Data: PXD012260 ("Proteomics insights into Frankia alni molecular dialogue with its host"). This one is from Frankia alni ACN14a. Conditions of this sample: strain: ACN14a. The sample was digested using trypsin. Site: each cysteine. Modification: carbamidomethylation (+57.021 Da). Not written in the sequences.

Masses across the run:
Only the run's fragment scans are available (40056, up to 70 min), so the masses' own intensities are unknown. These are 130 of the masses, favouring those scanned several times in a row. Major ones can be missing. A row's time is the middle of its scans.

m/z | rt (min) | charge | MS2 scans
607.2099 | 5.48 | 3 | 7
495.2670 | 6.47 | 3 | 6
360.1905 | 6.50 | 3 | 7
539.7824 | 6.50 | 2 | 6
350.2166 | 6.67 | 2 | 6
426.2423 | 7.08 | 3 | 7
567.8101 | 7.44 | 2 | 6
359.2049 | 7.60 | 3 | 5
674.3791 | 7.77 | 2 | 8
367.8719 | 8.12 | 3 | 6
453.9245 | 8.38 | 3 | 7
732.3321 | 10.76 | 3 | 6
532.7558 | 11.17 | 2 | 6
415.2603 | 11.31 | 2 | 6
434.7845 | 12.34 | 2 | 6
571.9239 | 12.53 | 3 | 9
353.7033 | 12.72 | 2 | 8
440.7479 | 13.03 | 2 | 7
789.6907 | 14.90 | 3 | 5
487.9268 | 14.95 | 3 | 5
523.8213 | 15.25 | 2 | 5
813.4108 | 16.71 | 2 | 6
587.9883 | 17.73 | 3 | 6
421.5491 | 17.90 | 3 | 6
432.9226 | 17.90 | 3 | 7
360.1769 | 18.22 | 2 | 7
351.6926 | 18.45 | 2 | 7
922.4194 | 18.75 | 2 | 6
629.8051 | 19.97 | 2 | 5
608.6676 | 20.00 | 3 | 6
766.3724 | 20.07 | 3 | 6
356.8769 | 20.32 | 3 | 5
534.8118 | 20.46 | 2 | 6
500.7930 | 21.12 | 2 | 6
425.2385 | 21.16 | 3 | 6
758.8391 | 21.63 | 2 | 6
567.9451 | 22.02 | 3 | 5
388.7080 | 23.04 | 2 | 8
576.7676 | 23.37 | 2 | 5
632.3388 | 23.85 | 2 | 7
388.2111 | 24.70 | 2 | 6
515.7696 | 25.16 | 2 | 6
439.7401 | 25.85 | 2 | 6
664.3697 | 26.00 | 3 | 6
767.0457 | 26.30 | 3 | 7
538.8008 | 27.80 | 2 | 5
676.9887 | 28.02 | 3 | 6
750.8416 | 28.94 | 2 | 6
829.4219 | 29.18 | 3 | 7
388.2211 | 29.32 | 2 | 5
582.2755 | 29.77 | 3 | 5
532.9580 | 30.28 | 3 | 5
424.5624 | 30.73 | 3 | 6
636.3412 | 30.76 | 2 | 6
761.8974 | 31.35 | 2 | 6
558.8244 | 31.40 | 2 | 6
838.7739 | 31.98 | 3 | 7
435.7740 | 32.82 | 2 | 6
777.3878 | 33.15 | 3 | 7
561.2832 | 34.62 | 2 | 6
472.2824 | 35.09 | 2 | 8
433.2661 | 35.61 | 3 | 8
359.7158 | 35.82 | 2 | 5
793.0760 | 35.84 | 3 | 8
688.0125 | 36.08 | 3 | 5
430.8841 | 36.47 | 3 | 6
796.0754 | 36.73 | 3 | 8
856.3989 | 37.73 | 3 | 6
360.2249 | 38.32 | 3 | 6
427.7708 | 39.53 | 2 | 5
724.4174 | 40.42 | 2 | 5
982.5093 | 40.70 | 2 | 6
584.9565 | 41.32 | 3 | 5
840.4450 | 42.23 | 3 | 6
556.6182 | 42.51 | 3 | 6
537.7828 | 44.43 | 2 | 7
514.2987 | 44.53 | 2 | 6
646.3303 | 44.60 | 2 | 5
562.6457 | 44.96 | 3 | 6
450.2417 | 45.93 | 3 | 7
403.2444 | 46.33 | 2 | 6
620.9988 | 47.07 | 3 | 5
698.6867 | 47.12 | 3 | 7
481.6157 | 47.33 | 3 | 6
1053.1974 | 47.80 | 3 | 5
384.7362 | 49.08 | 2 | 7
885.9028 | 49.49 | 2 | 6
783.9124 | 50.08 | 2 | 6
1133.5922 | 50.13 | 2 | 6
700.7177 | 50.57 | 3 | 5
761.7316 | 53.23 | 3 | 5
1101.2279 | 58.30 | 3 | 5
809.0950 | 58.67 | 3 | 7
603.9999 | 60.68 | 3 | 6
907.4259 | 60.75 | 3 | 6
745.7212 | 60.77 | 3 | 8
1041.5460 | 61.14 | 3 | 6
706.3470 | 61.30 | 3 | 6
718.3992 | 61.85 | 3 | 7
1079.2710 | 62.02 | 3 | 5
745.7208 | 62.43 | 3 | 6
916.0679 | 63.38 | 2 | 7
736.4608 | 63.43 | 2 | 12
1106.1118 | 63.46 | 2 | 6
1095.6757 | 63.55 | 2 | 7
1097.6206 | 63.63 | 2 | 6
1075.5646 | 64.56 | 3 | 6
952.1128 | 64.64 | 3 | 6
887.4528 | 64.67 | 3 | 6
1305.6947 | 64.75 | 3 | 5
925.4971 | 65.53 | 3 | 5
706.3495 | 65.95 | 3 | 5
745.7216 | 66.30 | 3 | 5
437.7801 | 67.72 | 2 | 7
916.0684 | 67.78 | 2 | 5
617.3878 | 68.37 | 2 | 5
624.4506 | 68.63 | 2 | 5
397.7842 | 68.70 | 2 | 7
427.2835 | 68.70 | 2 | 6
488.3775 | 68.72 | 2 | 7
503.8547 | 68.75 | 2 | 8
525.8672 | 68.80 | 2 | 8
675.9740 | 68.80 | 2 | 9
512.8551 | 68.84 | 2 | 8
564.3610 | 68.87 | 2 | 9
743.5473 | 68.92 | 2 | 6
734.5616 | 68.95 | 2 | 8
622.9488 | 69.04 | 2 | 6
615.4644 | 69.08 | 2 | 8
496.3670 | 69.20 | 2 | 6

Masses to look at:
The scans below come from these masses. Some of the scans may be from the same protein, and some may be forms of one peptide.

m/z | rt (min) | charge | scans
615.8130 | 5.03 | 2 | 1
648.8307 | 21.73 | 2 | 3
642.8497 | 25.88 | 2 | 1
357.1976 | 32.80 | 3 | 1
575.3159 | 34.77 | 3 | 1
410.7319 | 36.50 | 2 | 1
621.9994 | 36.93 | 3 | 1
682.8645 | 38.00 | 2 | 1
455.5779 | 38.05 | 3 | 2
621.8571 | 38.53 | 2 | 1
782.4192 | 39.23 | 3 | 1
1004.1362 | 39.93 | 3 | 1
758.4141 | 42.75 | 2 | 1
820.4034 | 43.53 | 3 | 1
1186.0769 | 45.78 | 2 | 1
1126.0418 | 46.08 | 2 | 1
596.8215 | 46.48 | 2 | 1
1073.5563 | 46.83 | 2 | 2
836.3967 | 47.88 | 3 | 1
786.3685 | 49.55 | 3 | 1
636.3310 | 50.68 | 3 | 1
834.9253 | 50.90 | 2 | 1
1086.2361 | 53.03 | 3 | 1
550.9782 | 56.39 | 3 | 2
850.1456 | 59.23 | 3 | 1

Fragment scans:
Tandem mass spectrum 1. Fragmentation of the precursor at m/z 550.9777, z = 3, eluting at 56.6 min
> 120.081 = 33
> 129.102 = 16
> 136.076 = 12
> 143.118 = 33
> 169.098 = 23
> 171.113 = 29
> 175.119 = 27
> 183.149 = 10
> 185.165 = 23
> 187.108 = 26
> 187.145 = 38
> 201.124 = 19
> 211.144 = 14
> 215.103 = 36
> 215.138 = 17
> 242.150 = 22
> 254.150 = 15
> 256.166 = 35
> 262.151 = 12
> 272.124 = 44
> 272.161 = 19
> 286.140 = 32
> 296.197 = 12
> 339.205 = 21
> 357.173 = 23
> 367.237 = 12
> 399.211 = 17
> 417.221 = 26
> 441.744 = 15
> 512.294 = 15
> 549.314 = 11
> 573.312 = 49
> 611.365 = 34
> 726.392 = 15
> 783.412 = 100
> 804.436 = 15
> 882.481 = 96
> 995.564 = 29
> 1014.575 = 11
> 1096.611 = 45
Potential peptides:
- VDGLAVTIVGDVLHSR, probability 99%
Annotation: 175.119 is y1 | 262.151 is y2 | 399.211 is y3 | 512.294 is y4 | 611.365 is y5 | 726.392 is y6 | 783.412 is y7 | 882.481 is y8 | 441.744 is y8^2 | 995.564 is y9 | 1096.611 is y10 | 215.103 is b2 | 272.124 is b3 | 187.108 is a2 | 143.118 is internal GL-CO | 171.113 is internal GL | 187.145 is internal TI-CO | 201.124 is internal VT | 215.138 is internal TI | 242.150 is internal GLA | 254.150 is internal AVT-H2O | 272.161 is internal AVT | 286.140 is internal DGL

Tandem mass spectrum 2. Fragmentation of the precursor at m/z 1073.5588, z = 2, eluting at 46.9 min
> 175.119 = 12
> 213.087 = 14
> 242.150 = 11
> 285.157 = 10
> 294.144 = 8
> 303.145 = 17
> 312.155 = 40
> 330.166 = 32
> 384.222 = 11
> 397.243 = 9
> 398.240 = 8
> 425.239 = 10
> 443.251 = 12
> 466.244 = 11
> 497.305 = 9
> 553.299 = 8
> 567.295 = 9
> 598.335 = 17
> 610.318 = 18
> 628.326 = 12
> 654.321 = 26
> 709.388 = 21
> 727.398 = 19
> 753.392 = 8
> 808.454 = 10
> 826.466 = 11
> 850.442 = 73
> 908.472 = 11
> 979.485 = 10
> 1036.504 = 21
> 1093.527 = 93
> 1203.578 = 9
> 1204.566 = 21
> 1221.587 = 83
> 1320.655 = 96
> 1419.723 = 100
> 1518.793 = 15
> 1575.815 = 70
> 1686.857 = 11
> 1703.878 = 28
Potential peptides:
- ETVIQGVVVQGGEPVSTGYAR, probability 99%
Annotation: 175.119 is y1 | 466.244 is y4 | 567.295 is y5 | 654.321 is y6 | 753.392 is y7 | 850.442 is y8 | 979.485 is y9 | 1036.504 is y10 | 1093.527 is y11 | 1221.587 is y12 | 1320.655 is y13 | 1419.723 is y14 | 1518.793 is y15 | 1575.815 is y16 | 1703.878 is y17 | 330.166 is b3 | 443.251 is b4 | 628.326 is b6 | 727.398 is b7 | 826.466 is b8 | 1203.578 is y12-H2O | 1204.566 is y12-NH3 | 1686.857 is y17-NH3 | 213.087 is b2-H2O | 312.155 is b3-H2O | 425.239 is b4-H2O | 553.299 is b5-H2O | 610.318 is b6-H2O | 709.388 is b7-H2O | 808.454 is b8-H2O | 242.150 is internal IQ | 285.157 is internal QGV | 384.222 is internal QGVV | 398.240 is internal VIQG

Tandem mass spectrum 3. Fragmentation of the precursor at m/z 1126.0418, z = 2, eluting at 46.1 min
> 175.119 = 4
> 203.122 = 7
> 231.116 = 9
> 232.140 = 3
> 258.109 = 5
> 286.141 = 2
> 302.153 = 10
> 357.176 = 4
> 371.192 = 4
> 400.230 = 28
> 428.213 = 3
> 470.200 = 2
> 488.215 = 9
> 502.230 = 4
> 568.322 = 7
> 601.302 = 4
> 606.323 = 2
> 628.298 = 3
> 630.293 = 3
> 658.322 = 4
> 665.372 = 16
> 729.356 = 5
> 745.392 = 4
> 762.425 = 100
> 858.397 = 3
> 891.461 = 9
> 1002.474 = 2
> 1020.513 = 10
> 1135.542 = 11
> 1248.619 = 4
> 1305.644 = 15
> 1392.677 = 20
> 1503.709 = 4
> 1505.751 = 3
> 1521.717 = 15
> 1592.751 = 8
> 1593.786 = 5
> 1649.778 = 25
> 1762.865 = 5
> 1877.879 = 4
Potential peptides: no confident match

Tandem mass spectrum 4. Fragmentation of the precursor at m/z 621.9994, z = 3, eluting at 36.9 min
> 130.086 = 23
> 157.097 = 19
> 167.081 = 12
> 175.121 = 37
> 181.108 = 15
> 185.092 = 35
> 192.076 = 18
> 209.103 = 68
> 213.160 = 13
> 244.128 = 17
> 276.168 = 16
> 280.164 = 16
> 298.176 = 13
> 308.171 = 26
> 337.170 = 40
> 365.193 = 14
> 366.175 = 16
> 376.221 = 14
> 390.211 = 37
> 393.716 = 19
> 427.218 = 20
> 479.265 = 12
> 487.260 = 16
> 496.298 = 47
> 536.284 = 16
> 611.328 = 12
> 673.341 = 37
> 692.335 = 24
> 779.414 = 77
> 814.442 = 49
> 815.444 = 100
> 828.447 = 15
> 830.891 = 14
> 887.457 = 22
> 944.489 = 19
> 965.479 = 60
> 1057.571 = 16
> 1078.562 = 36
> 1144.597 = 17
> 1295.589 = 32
Potential peptides:
- AHVLDHLLGEPADHLAR, probability 99%
Annotation: 175.121 is y1 | 496.298 is y4 | 611.328 is y5 | 779.414 is y7 | 390.211 is y7^2 | 965.479 is y9 | 1078.562 is y10 | 828.447 is y15^2 | 209.103 is b2 | 308.171 is b3 | 536.284 is b5 | 673.341 is b6 | 337.170 is b6^2 | 393.716 is b7^2 | 181.108 is a2 | 213.160 is internal VL | 366.175 is internal LDH

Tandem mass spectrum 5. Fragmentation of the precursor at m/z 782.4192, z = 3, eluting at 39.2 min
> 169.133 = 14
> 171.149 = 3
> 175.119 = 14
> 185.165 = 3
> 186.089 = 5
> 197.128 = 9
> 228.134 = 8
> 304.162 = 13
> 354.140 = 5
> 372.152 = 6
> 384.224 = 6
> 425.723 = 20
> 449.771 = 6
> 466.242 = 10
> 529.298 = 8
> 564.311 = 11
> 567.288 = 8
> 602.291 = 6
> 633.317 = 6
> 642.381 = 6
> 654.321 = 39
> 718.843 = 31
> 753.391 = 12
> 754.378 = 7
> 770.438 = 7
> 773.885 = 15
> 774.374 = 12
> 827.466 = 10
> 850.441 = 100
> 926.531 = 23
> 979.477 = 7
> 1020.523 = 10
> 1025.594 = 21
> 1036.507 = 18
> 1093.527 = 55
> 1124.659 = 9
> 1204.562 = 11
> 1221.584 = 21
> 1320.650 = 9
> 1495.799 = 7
Against scan 2, this peptide measures about 199.13 Da heavier. The peaks in common include that scan's y6, y7, y8, y9, y10, y11, y12 and y13. Shifted by that mass: that scan's b3 to 529.298 (b5 here), b4 to 642.381 (b6 here), b6 to 827.466 (b8 here), b7 to 926.531 (b9 here), b8 to 1025.594 (b10 here).
Potential peptides:
- AKETVIQGVVVQGGEPVSTGYAR, probability 99%
Annotation: 175.119 is y1 | 466.242 is y4 | 567.288 is y5 | 654.321 is y6 | 753.391 is y7 | 850.441 is y8 | 425.723 is y8^2 | 979.477 is y9 | 1036.507 is y10 | 1093.527 is y11 | 1221.584 is y12 | 1320.650 is y13 | 529.298 is b5 | 642.381 is b6 | 770.438 is b7 | 827.466 is b8 | 926.531 is b9 | 1025.594 is b10 | 1124.659 is b11 | 1495.799 is b15 | 1204.562 is y12-NH3 | 602.291 is y12-H2O^2 | 169.133 is internal PV-CO | 186.089 is internal QG | 197.128 is internal PV | 228.134 is internal VQ | 372.152 is internal QGGE | 384.224 is internal QGVV

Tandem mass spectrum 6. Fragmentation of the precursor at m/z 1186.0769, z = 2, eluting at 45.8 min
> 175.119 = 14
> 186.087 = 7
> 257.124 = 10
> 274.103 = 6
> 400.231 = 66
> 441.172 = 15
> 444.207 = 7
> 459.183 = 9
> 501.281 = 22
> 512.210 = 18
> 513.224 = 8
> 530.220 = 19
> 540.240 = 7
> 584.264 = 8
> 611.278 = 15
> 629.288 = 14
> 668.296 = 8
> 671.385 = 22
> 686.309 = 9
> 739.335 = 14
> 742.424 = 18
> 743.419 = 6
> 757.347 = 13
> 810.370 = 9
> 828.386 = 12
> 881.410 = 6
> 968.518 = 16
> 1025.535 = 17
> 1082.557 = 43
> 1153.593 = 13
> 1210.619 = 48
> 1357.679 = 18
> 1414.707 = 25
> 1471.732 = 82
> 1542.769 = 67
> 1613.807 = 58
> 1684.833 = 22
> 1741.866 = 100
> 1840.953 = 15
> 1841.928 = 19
Potential peptides: unknown

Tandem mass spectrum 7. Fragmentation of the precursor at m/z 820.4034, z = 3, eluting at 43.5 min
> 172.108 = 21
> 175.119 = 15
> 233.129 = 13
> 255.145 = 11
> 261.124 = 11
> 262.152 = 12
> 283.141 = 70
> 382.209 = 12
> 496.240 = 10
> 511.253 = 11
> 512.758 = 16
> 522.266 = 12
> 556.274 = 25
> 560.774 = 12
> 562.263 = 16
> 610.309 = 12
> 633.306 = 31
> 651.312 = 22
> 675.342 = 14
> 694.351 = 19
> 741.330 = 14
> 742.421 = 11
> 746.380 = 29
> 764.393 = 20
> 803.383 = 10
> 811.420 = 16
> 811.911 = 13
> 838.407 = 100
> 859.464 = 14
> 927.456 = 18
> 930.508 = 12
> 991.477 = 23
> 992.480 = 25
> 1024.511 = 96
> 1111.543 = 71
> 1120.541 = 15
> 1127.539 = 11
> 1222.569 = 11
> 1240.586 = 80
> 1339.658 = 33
Potential peptides:
- SGPGKEPGGAPGQVESPYIEEFAR, probability 99%
Annotation: 175.119 is y1 | 522.266 is y4 | 651.312 is y5 | 764.393 is y6 | 927.456 is y7 | 1024.511 is y8 | 512.758 is y8^2 | 1111.543 is y9 | 1240.586 is y10 | 1339.658 is y11 | 556.274 is b6 | 838.407 is b10 | 992.480 is b12 | 1120.541 is b13 | 560.774 is b13^2 | 610.309 is b14^2 | 633.306 is y5-H2O | 746.380 is y6-H2O | 1222.569 is y10-H2O | 233.129 is internal PY-CO | 261.124 is internal PY | 283.141 is internal PGQ | 382.209 is internal PGQV | 511.253 is internal PGQVE
Further peaks fit a co-eluting peptide: FSSEEEAIAIANDSR/2 at m/z 819.88, with 262.152 is y2 | 562.263 is y5 | 675.342 is y6 | 859.464 is y8 | 930.508 is y9

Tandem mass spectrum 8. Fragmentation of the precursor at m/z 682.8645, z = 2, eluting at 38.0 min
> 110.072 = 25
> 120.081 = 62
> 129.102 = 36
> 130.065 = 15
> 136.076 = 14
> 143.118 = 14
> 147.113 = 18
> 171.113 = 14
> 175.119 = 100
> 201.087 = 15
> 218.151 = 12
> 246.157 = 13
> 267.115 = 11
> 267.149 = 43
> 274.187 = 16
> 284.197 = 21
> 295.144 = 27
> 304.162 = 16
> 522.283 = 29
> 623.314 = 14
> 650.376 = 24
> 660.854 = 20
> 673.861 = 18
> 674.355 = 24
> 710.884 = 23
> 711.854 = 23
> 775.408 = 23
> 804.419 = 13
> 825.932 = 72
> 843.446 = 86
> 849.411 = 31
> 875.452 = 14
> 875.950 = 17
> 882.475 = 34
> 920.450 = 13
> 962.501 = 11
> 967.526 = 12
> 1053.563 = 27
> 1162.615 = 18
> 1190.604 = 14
Potential peptides:
- FFARPGQWTVR, probability 99%
Annotation: 175.119 is y1 | 274.187 is y2 | 843.446 is y7 | 295.144 is b2 | 522.283 is b4 | 804.419 is b7 | 1190.604 is b10 | 1053.563 is y9-NH3 | 267.149 is a2 | 1162.615 is a10 | 673.861 is prec-H2O^2 | 674.355 is prec-NH3^2 | 120.081 is imm(F)

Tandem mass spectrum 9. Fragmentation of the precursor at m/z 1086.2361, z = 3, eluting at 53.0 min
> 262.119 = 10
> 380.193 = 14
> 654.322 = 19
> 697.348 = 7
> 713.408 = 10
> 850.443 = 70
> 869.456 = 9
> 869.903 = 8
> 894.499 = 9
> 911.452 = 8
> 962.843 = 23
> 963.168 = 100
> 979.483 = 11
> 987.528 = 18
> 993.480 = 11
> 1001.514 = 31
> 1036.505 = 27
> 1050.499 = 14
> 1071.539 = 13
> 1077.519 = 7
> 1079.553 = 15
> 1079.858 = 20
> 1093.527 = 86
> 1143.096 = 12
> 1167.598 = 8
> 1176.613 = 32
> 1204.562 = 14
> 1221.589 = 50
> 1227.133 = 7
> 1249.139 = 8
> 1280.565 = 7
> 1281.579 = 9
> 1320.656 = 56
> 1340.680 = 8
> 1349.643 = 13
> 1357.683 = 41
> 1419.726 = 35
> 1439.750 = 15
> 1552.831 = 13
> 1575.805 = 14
Potential peptides:
- GGPSVEGIDVAKETVIQGVVVQGGEPVSTGYAR at M+1, probability 90%
Annotation: 654.322 is y6 | 850.443 is y8 | 979.483 is y9 | 1036.505 is y10 | 1093.527 is y11 | 1221.589 is y12 | 1320.656 is y13 | 1419.726 is y14 | 1575.805 is y16 | 697.348 is b8 | 911.452 is b10 | 1340.680 is b14 | 1439.750 is b15 | 1552.831 is b16 | 869.456 is b18^2 | 1204.562 is y12-NH3 | 380.193 is b5-H2O

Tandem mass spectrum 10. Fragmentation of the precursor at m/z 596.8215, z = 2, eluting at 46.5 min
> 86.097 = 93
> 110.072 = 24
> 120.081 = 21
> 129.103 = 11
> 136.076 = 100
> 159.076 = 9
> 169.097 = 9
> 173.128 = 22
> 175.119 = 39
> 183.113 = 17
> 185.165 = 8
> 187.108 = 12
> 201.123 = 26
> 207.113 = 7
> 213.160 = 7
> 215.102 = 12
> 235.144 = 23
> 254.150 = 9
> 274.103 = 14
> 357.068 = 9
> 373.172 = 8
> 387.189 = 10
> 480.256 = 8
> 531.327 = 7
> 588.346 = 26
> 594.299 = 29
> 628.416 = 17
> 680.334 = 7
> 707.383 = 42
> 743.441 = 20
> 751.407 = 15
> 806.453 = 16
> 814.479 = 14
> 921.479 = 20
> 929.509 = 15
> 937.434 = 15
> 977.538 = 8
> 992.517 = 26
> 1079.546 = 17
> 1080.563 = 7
Potential peptides:
- LSADVINFSAR, probability 99%
Annotation: 175.119 is y1 | 480.256 is y4 | 594.299 is y5 | 707.383 is y6 | 806.453 is y7 | 921.479 is y8 | 992.517 is y9 | 1079.546 is y10 | 201.123 is b2 | 387.189 is b4 | 183.113 is b2-H2O | 254.150 is b3-H2O | 173.128 is a2 | 159.076 is internal SA | 185.165 is internal VI-CO | 187.108 is internal DV-CO | 213.160 is internal VI | 215.102 is internal DV | 274.103 is internal SAD | 373.172 is internal SADV | 86.097 is imm(L/I) | 120.081 is imm(F)

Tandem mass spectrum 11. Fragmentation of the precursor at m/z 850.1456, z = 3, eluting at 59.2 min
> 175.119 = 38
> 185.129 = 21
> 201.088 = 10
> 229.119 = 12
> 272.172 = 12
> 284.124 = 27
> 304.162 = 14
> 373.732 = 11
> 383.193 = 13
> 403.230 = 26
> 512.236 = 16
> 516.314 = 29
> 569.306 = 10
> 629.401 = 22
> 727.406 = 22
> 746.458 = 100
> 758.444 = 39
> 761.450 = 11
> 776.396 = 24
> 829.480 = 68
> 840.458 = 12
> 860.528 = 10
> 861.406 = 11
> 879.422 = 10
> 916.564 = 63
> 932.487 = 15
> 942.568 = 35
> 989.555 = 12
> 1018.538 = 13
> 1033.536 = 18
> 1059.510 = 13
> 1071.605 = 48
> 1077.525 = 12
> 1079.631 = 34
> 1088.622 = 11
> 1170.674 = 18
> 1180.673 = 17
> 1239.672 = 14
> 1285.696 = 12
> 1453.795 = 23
Potential peptides:
- LAAELLLHSYQQTYGLPFTILR at M+1, probability 90%
Annotation: 175.119 is y1 | 746.458 is y6 | 373.732 is y6^2 | 916.564 is y8 | 1079.631 is y9 | 1180.673 is y10 | 185.129 is b2 | 1239.672 is b11

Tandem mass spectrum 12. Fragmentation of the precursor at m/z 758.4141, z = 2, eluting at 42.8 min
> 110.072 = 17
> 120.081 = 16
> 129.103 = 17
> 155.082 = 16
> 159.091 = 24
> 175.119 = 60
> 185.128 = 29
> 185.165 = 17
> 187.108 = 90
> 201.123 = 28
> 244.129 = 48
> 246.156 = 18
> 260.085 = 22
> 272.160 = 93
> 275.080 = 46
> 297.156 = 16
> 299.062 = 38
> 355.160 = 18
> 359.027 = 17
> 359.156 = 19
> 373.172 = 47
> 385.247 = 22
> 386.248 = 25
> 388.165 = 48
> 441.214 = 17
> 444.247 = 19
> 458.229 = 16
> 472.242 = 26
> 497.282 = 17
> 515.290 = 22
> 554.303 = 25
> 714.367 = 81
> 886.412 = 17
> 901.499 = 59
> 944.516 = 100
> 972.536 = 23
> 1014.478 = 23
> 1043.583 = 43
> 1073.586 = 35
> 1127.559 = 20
Potential peptides: not identified

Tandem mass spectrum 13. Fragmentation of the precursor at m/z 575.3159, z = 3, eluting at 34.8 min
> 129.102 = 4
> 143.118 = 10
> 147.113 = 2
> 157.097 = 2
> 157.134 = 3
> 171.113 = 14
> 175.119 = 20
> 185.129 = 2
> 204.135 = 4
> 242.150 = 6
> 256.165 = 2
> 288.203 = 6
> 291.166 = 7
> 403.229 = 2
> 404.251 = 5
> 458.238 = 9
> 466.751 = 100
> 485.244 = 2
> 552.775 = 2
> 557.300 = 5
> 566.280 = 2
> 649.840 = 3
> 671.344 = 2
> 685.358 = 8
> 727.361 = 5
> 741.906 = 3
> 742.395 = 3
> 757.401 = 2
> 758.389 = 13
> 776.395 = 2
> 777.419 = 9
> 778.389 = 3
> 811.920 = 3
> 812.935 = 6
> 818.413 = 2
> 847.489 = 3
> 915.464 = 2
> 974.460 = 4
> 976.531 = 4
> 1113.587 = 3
Potential peptides:
- VAALAGQHETASAILSGK, probability 99%
Annotation: 147.113 is y1 | 204.135 is y2 | 291.166 is y3 | 404.251 is y4 | 847.489 is y9 | 976.531 is y10 | 1113.587 is y11 | 557.300 is y11^2 | 649.840 is y13^2 | 685.358 is y14^2 | 741.906 is y15^2 | 777.419 is y16^2 | 812.935 is y17^2 | 171.113 is b2 | 242.150 is b3 | 129.102 is y1-H2O | 143.118 is a2 | 256.165 is internal AAL

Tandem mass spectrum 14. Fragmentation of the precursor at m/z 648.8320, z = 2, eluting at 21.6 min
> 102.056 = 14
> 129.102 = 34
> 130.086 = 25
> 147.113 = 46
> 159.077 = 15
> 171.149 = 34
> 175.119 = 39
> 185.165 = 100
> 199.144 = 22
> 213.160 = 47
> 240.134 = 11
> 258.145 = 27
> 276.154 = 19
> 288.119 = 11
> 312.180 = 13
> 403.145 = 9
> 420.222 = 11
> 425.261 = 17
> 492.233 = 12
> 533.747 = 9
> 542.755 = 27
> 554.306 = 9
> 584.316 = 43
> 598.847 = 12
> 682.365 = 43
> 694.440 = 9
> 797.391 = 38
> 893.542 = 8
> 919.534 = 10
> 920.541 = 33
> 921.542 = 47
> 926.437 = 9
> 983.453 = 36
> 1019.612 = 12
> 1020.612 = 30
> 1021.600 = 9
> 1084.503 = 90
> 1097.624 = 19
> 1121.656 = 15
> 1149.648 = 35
Potential peptides:
- LVTGEDGAELHR, probability 99%
Annotation: 175.119 is y1 | 312.180 is y2 | 425.261 is y3 | 554.306 is y4 | 682.365 is y6 | 797.391 is y7 | 926.437 is y8 | 983.453 is y9 | 492.233 is y9^2 | 1084.503 is y10 | 542.755 is y10^2 | 213.160 is b2 | 533.747 is y10-H2O^2 | 185.165 is a2 | 159.077 is internal TG | 240.134 is internal VTG-H2O | 258.145 is internal VTG | 288.119 is internal TGE | 403.145 is internal TGED | 102.056 is imm(E)

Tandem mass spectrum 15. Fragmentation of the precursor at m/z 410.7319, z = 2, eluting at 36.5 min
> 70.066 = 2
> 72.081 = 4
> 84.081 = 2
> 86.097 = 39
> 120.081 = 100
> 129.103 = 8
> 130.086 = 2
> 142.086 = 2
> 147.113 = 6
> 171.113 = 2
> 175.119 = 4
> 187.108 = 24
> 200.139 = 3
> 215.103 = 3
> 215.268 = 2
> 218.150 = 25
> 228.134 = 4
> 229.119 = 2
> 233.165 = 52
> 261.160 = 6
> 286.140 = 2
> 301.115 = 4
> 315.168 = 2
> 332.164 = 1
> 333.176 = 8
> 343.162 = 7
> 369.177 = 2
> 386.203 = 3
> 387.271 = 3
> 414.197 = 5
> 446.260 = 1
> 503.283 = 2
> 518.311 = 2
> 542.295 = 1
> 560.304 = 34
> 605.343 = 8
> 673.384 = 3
Potential peptides:
- FLGGLDAK, probability 99%
Annotation: 147.113 is y1 | 218.150 is y2 | 333.176 is y3 | 446.260 is y4 | 503.283 is y5 | 560.304 is y6 | 673.384 is y7 | 261.160 is b2 | 129.103 is y1-H2O | 130.086 is y1-NH3 | 200.139 is y2-H2O | 315.168 is y3-H2O | 542.295 is y6-H2O | 233.165 is a2 | 171.113 is internal LG | 228.134 is internal LGG | 229.119 is internal LD | 286.140 is internal GLD | 343.162 is internal GGLD | 84.081 is imm(K-NH3) | 86.097 is imm(L/I) | 120.081 is imm(F)

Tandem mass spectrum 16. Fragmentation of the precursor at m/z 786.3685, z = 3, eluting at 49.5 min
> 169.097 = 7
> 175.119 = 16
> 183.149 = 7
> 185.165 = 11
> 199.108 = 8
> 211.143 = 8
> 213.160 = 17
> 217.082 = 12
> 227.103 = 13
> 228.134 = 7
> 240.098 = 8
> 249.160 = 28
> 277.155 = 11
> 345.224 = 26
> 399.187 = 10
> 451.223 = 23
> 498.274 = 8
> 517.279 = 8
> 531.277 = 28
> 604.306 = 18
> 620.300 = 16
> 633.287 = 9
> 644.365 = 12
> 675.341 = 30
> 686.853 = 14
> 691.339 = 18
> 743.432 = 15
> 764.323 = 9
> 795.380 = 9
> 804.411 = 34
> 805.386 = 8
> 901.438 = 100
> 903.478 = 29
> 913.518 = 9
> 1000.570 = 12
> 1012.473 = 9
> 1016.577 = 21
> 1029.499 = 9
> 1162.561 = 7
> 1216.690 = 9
Potential peptides:
- IYPATESFMASEQPEASGDGLR at M+1, probability 90%
Annotation: 175.119 is y1 | 345.224 is y3 | 517.279 is y5 | 604.306 is y6 | 901.438 is y9 | 451.223 is y9^2 | 1029.499 is y10 | 277.155 is b2 | 675.341 is b6 | 1012.473 is y10-NH3 | 249.160 is a2 | 169.097 is internal PA | 199.108 is internal PE-CO | 217.082 is internal ES | 227.103 is internal PE | 399.187 is internal PATE | 633.287 is internal PATESF

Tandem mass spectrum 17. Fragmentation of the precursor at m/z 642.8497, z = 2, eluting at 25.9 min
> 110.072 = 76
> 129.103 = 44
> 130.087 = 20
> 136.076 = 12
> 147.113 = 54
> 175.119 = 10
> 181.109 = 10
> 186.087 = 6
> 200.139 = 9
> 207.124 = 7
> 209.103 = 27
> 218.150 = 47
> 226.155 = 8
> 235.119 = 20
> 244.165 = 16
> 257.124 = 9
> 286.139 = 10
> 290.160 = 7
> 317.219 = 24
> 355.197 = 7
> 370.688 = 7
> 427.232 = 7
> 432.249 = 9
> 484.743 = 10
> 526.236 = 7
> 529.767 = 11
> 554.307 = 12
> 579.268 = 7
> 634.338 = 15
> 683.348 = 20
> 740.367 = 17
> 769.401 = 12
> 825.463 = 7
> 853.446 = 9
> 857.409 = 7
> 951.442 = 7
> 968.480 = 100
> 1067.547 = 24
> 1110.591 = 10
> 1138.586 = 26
Potential peptides:
- RGGPSVEGIDVAK, probability 99%
Annotation: 147.113 is y1 | 218.150 is y2 | 317.219 is y3 | 432.249 is y4 | 554.307 is b6 | 683.348 is b7 | 740.367 is b8 | 370.688 is b8^2 | 853.446 is b9 | 427.232 is b9^2 | 968.480 is b10 | 484.743 is b10^2 | 1067.547 is b11 | 1138.586 is b12 | 129.103 is y1-H2O | 130.087 is y1-NH3 | 200.139 is y2-H2O | 825.463 is a9 | 1110.591 is a12 | 634.338 is prec-NH3^2 | 286.139 is internal VEG

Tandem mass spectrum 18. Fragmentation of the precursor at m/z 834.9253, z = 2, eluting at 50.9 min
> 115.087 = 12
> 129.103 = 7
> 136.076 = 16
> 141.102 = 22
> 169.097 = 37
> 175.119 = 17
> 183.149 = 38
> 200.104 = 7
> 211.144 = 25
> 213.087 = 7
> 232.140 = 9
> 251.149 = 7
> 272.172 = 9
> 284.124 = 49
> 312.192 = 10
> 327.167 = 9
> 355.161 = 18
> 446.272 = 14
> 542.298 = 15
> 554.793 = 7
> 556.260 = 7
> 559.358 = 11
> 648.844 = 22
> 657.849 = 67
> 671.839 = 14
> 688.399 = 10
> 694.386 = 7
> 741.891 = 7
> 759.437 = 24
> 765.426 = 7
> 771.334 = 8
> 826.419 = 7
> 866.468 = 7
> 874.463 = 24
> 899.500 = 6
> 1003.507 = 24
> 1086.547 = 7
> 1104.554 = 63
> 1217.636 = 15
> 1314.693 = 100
Potential peptides:
- ADPAPLTEDAEITLGR, probability 99%
Annotation: 175.119 is y1 | 232.140 is y2 | 446.272 is y4 | 559.358 is y5 | 688.399 is y6 | 759.437 is y7 | 874.463 is y8 | 1003.507 is y9 | 1104.554 is y10 | 1217.636 is y11 | 1314.693 is y12 | 657.849 is y12^2 | 741.891 is y14^2 | 284.124 is b3 | 355.161 is b4 | 1086.547 is y10-H2O | 648.844 is y12-H2O^2 | 327.167 is a4 | 826.419 is prec-NH3^2 | 141.102 is internal PA-CO | 169.097 is internal PA | 183.149 is internal PL-CO | 211.144 is internal PL | 213.087 is internal DP | 312.192 is internal PLT | 556.260 is internal PLTED

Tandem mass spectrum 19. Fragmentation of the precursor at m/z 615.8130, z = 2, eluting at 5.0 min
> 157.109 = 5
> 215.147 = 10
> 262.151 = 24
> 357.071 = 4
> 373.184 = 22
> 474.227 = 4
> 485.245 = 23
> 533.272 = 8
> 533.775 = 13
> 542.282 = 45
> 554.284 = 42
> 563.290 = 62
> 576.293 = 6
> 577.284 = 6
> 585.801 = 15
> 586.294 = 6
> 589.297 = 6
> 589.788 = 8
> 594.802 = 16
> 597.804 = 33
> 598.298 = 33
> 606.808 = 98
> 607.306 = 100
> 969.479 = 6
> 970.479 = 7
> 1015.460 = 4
Potential peptides:
- RTDEVRPDRS, probability 90%
Annotation: 262.151 is y2 | 474.227 is y4 | 373.184 is b3 | 969.479 is b8 | 485.245 is b8^2 | 563.290 is b9^2 | 554.284 is b9-H2O^2 | 606.808 is prec-H2O^2 | 607.306 is prec-NH3^2 | 970.479 is b8 13C

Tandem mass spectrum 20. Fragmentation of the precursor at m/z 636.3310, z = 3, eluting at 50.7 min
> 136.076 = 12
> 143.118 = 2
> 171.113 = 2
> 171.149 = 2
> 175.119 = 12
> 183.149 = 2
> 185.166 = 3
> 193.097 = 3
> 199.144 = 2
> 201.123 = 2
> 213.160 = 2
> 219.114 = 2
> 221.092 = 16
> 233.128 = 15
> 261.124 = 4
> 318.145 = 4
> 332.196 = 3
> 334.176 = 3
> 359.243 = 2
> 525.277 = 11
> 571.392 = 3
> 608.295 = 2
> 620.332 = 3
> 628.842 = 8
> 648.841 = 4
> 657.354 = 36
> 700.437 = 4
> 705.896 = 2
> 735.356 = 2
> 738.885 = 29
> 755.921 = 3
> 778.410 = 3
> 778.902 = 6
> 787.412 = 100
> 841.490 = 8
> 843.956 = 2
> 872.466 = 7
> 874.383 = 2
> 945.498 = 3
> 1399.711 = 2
Potential peptides:
- YGIPYGPGMRDELVLAR, probability 99%
Annotation: 175.119 is y1 | 359.243 is y3 | 571.392 is y5 | 700.437 is y6 | 628.842 is y11^2 | 657.354 is y12^2 | 738.885 is y13^2 | 787.412 is y14^2 | 525.277 is y14^3 | 843.956 is y15^2 | 872.466 is y16^2 | 221.092 is b2 | 334.176 is b3 | 620.332 is y11-NH3^2 | 648.841 is y12-NH3^2 | 778.410 is y14-H2O^2 | 778.902 is y14-NH3^2 | 193.097 is a2 | 143.118 is internal GI-CO | 171.113 is internal GI | 185.166 is internal LV-CO | 213.160 is internal LV | 233.128 is internal PY-CO | 261.124 is internal PY | 318.145 is internal PYG | 136.076 is imm(Y)

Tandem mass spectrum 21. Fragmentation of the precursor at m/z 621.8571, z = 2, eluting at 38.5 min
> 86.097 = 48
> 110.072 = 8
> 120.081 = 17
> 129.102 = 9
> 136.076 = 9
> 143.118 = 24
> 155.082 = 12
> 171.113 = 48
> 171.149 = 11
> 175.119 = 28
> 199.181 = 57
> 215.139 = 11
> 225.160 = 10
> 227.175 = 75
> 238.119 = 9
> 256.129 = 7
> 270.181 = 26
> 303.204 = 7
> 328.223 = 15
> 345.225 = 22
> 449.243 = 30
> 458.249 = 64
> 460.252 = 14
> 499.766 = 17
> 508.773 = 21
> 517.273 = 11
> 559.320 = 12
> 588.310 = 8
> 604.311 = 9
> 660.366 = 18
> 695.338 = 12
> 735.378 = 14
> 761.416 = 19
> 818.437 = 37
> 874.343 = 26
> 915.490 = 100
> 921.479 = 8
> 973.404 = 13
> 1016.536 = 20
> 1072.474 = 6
Potential peptides:
- LLTPGTTVDAVR, probability 99%
Annotation: 175.119 is y1 | 345.225 is y3 | 460.252 is y4 | 559.320 is y5 | 660.366 is y6 | 761.416 is y7 | 818.437 is y8 | 915.490 is y9 | 458.249 is y9^2 | 1016.536 is y10 | 508.773 is y10^2 | 227.175 is b2 | 328.223 is b3 | 449.243 is y9-H2O^2 | 499.766 is y10-H2O^2 | 199.181 is a2 | 143.118 is internal AV-CO | 155.082 is internal PG | 171.113 is internal AV | 215.139 is internal LT | 238.119 is internal TPG-H2O | 256.129 is internal TPG | 86.097 is imm(L/I)

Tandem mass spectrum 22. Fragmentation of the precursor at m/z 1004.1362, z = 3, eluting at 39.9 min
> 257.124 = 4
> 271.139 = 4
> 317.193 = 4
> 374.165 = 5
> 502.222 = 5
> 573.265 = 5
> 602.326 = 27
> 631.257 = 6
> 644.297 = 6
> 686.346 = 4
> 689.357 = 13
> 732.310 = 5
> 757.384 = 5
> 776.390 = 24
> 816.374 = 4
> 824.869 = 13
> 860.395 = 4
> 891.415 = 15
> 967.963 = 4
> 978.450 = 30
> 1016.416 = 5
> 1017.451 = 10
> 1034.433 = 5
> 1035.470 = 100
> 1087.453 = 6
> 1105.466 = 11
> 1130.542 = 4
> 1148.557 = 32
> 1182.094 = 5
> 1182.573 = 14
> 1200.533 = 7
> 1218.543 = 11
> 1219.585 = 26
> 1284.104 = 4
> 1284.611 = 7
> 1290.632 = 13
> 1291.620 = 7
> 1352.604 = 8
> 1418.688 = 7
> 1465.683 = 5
Potential peptides:
- LDESGETGSSAAISSAQGAAAIGSDSSPSTAAR at M+1, probability 99%
Annotation: 317.193 is y3 | 602.326 is y6 | 689.357 is y7 | 776.390 is y8 | 891.415 is y9 | 978.450 is y10 | 1035.470 is y11 | 1148.557 is y12 | 1219.585 is y13 | 1290.632 is y14 | 1418.688 is y16 | 631.257 is b6 | 732.310 is b7 | 1034.433 is b11 | 1105.466 is b12 | 1218.543 is b13 | 1017.451 is y11-H2O | 1130.542 is y12-H2O | 1016.416 is b11-H2O | 1087.453 is b12-H2O | 1200.533 is b13-H2O | 257.124 is internal AQG | 271.139 is internal GAAA | 374.165 is internal SSAQ

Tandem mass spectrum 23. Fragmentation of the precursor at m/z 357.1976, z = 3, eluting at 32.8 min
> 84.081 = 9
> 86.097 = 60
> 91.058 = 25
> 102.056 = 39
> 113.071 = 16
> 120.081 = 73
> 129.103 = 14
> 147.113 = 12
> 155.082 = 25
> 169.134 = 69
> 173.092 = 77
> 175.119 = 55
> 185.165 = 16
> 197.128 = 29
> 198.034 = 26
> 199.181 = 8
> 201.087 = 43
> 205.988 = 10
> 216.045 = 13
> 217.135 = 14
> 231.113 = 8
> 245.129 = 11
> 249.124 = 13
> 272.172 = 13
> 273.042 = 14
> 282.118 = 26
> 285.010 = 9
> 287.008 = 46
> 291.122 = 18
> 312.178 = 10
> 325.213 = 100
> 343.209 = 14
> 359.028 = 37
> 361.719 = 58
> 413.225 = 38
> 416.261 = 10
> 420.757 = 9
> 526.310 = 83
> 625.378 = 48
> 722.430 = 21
Potential peptides:
- AEFPVLTHR, probability 99%
Annotation: 175.119 is y1 | 312.178 is y2 | 413.225 is y3 | 526.310 is y4 | 625.378 is y5 | 722.430 is y6 | 361.719 is y6^2 | 201.087 is b2 | 173.092 is a2 | 169.134 is internal PV-CO | 197.128 is internal PV | 217.135 is internal FP-CO | 245.129 is internal FP | 86.097 is imm(L/I) | 102.056 is imm(E) | 120.081 is imm(F)

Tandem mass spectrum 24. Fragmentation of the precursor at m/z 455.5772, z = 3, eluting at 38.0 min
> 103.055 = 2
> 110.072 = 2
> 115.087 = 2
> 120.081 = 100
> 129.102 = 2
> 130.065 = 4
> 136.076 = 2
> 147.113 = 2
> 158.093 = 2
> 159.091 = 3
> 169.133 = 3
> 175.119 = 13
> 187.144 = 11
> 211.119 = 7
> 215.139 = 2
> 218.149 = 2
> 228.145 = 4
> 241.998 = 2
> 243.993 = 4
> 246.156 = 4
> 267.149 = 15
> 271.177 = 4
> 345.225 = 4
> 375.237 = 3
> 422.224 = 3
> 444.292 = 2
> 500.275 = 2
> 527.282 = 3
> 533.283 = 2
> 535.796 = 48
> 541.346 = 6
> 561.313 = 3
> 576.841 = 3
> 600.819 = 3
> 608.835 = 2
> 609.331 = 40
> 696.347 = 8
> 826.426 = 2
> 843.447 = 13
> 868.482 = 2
Potential peptides:
- FFARPGQWTVR, probability 99%
Annotation: 175.119 is y1 | 375.237 is y3 | 561.313 is y4 | 843.447 is y7 | 422.224 is y7^2 | 500.275 is y8^2 | 535.796 is y9^2 | 609.331 is y10^2 | 158.093 is y1-NH3 | 826.426 is y7-NH3 | 527.282 is y9-NH3^2 | 600.819 is y10-NH3^2 | 267.149 is a2 | 228.145 is internal AR | 120.081 is imm(F) | 159.091 is imm(W)

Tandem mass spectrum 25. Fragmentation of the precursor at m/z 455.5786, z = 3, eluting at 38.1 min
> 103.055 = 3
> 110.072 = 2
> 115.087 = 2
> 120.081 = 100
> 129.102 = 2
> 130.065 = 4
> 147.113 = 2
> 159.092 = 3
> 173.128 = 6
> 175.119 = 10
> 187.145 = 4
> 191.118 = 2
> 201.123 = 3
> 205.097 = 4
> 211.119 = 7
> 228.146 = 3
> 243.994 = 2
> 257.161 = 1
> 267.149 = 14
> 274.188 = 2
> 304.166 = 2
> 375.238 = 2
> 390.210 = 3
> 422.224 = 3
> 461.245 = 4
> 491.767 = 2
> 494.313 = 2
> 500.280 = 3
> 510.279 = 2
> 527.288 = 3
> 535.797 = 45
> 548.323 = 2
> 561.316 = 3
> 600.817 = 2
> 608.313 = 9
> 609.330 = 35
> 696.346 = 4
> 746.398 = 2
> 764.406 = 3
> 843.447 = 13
Same neutral mass as scan 8, in a different charge state and at about the same time. The peaks in common include that scan's y1, y2 and y7.
Potential peptides:
- FFARPGQWTVR, probability 99%
Annotation: 175.119 is y1 | 274.188 is y2 | 375.238 is y3 | 561.316 is y4 | 746.398 is y6 | 843.447 is y7 | 422.224 is y7^2 | 500.280 is y8^2 | 535.797 is y9^2 | 609.330 is y10^2 | 257.161 is y2-NH3 | 491.767 is y8-NH3^2 | 527.288 is y9-NH3^2 | 600.817 is y10-NH3^2 | 267.149 is a2 | 173.128 is internal TV-CO | 201.123 is internal TV | 228.146 is internal AR | 120.081 is imm(F) | 159.092 is imm(W)

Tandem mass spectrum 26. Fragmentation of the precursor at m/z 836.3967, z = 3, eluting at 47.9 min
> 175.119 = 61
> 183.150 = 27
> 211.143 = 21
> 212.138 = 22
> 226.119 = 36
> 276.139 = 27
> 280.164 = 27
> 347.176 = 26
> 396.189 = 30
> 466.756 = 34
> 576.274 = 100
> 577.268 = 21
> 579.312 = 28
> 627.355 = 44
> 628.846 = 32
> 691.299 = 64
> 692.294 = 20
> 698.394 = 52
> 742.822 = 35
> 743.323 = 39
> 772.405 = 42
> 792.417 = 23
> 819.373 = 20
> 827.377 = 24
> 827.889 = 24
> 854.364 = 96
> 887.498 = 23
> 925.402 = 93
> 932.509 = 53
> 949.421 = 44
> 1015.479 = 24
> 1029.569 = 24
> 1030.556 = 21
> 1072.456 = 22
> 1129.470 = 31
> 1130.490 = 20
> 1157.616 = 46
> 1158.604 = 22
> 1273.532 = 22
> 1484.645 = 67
Potential peptides:
- GAPLSIAPGSATPNGSGFAYDGGSAER, probability 90%
Annotation: 175.119 is y1 | 576.274 is y6 | 691.299 is y7 | 854.364 is y8 | 925.402 is y9 | 1273.532 is y13 | 1484.645 is y15 | 742.822 is y15^2 | 949.421 is y20^2 | 226.119 is b3 | 183.150 is internal PL-CO | 211.143 is internal PL | 743.323 is y15^2 13C

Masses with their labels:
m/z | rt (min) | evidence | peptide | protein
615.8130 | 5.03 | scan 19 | RTDEVRPDRS | Uncharacterized protein (Q0RQI2)
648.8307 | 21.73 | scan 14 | LVTGEDGAELHR | MoaD-like protein (Molybdopterin (MPT) synthase, small subunit chlorate resistance) (Q0RQL9)
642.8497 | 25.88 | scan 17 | RGGPSVEGIDVAK | DUF1416 domain-containing protein (Q0RS55)
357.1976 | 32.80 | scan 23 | AEFPVLTHR | Methylthioribose recycling protein (Q0RPB5)
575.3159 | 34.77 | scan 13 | VAALAGQHETASAILSGK | Acyl-CoA dehydrogenase (Q0RK95)
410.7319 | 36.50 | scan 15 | FLGGLDAK | MoaD-like protein (Molybdopterin (MPT) synthase, small subunit chlorate resistance) (Q0RQL9)
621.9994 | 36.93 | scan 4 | AHVLDHLLGEPADHLAR | Acyl-CoA dehydrogenase (Q0RK95)
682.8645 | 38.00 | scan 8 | FFARPGQWTVR | DUF1416 domain-containing protein (Q0RS55)
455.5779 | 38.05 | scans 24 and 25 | FFARPGQWTVR | DUF1416 domain-containing protein (Q0RS55)
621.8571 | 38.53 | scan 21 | LLTPGTTVDAVR | Methylthioribose recycling protein (Q0RPB5)
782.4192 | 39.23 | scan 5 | AKETVIQGVVVQGGEPVSTGYAR | DUF1416 domain-containing protein (Q0RS55)
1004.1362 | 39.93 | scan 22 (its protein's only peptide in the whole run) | LDESGETGSSAAISSAQGAAAIGSDSSPSTAAR at M+1 | Integral membrane protein (Q0RPM1) (rests on one peptide)
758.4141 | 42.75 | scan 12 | unlabelled | -
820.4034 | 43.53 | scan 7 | SGPGKEPGGAPGQVESPYIEEFAR | Uncharacterized protein (Q0RQI2)
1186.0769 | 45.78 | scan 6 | unlabelled | -
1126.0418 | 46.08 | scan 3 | unlabelled | -
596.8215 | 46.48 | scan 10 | LSADVINFSAR | pyrB
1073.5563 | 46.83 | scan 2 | ETVIQGVVVQGGEPVSTGYAR | DUF1416 domain-containing protein (Q0RS55)
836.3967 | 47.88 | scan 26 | GAPLSIAPGSATPNGSGFAYDGGSAER | Uncharacterized protein (Q0RQI2)
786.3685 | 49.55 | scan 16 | IYPATESFMASEQPEASGDGLR at M+1 | Uncharacterized protein (Q0RQI2)
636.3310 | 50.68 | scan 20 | YGIPYGPGMRDELVLAR | UDP-glucose 4-epimerase (Q0RTB8)
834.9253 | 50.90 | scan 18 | ADPAPLTEDAEITLGR | UDP-glucose 4-epimerase (Q0RTB8)
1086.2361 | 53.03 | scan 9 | GGPSVEGIDVAKETVIQGVVVQGGEPVSTGYAR at M+1 | DUF1416 domain-containing protein (Q0RS55)
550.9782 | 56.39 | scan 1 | VDGLAVTIVGDVLHSR | pyrB
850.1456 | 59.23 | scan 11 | LAAELLLHSYQQTYGLPFTILR at M+1 | UDP-glucose 4-epimerase (Q0RTB8)

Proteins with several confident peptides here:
- Scans 1 and 10: 2 peptides of Aspartate carbamoyltransferase catalytic subunit (pyrB, Q0RF77). These scans cover residues 78-88 and 162-177 of its 318 residues.
- Scans 2, 5, 8, 9, 17, 24 and 25: 5 peptides of DUF1416 domain-containing protein (FRAAL0944, Q0RS55). These scans cover residues 6-39 and 61-71 of its 99 residues.
- Scans 4 and 13: 2 peptides of Acyl-CoA dehydrogenase (FRAAL3419, Q0RK95). These scans cover residues 96-113 and 322-338 of its 346 residues.
- Scans 7, 16, 19 and 26: 4 peptides of Uncharacterized protein (FRAAL1536, Q0RQI2). These scans cover residues 53-101, 177-200 and 211-220 of its 220 residues.
- Scans 11, 18 and 20: 3 peptides of UDP-glucose 4-epimerase (FRAAL0508, Q0RTB8). These scans cover residues 106-121 and 131-169 of its 309 residues.
- Scans 14 and 15: 2 peptides of MoaD-like protein (Molybdopterin (MPT) synthase, small subunit chlorate resistance) (FRAAL1499, Q0RQL9). These scans cover residues 46-57 and 70-77 of its 106 residues.
- Scans 21 and 23: 2 peptides of Methylthioribose recycling protein (FRAAL1968, Q0RPB5). These scans cover residues 120-131 and 243-251 of its 262 residues.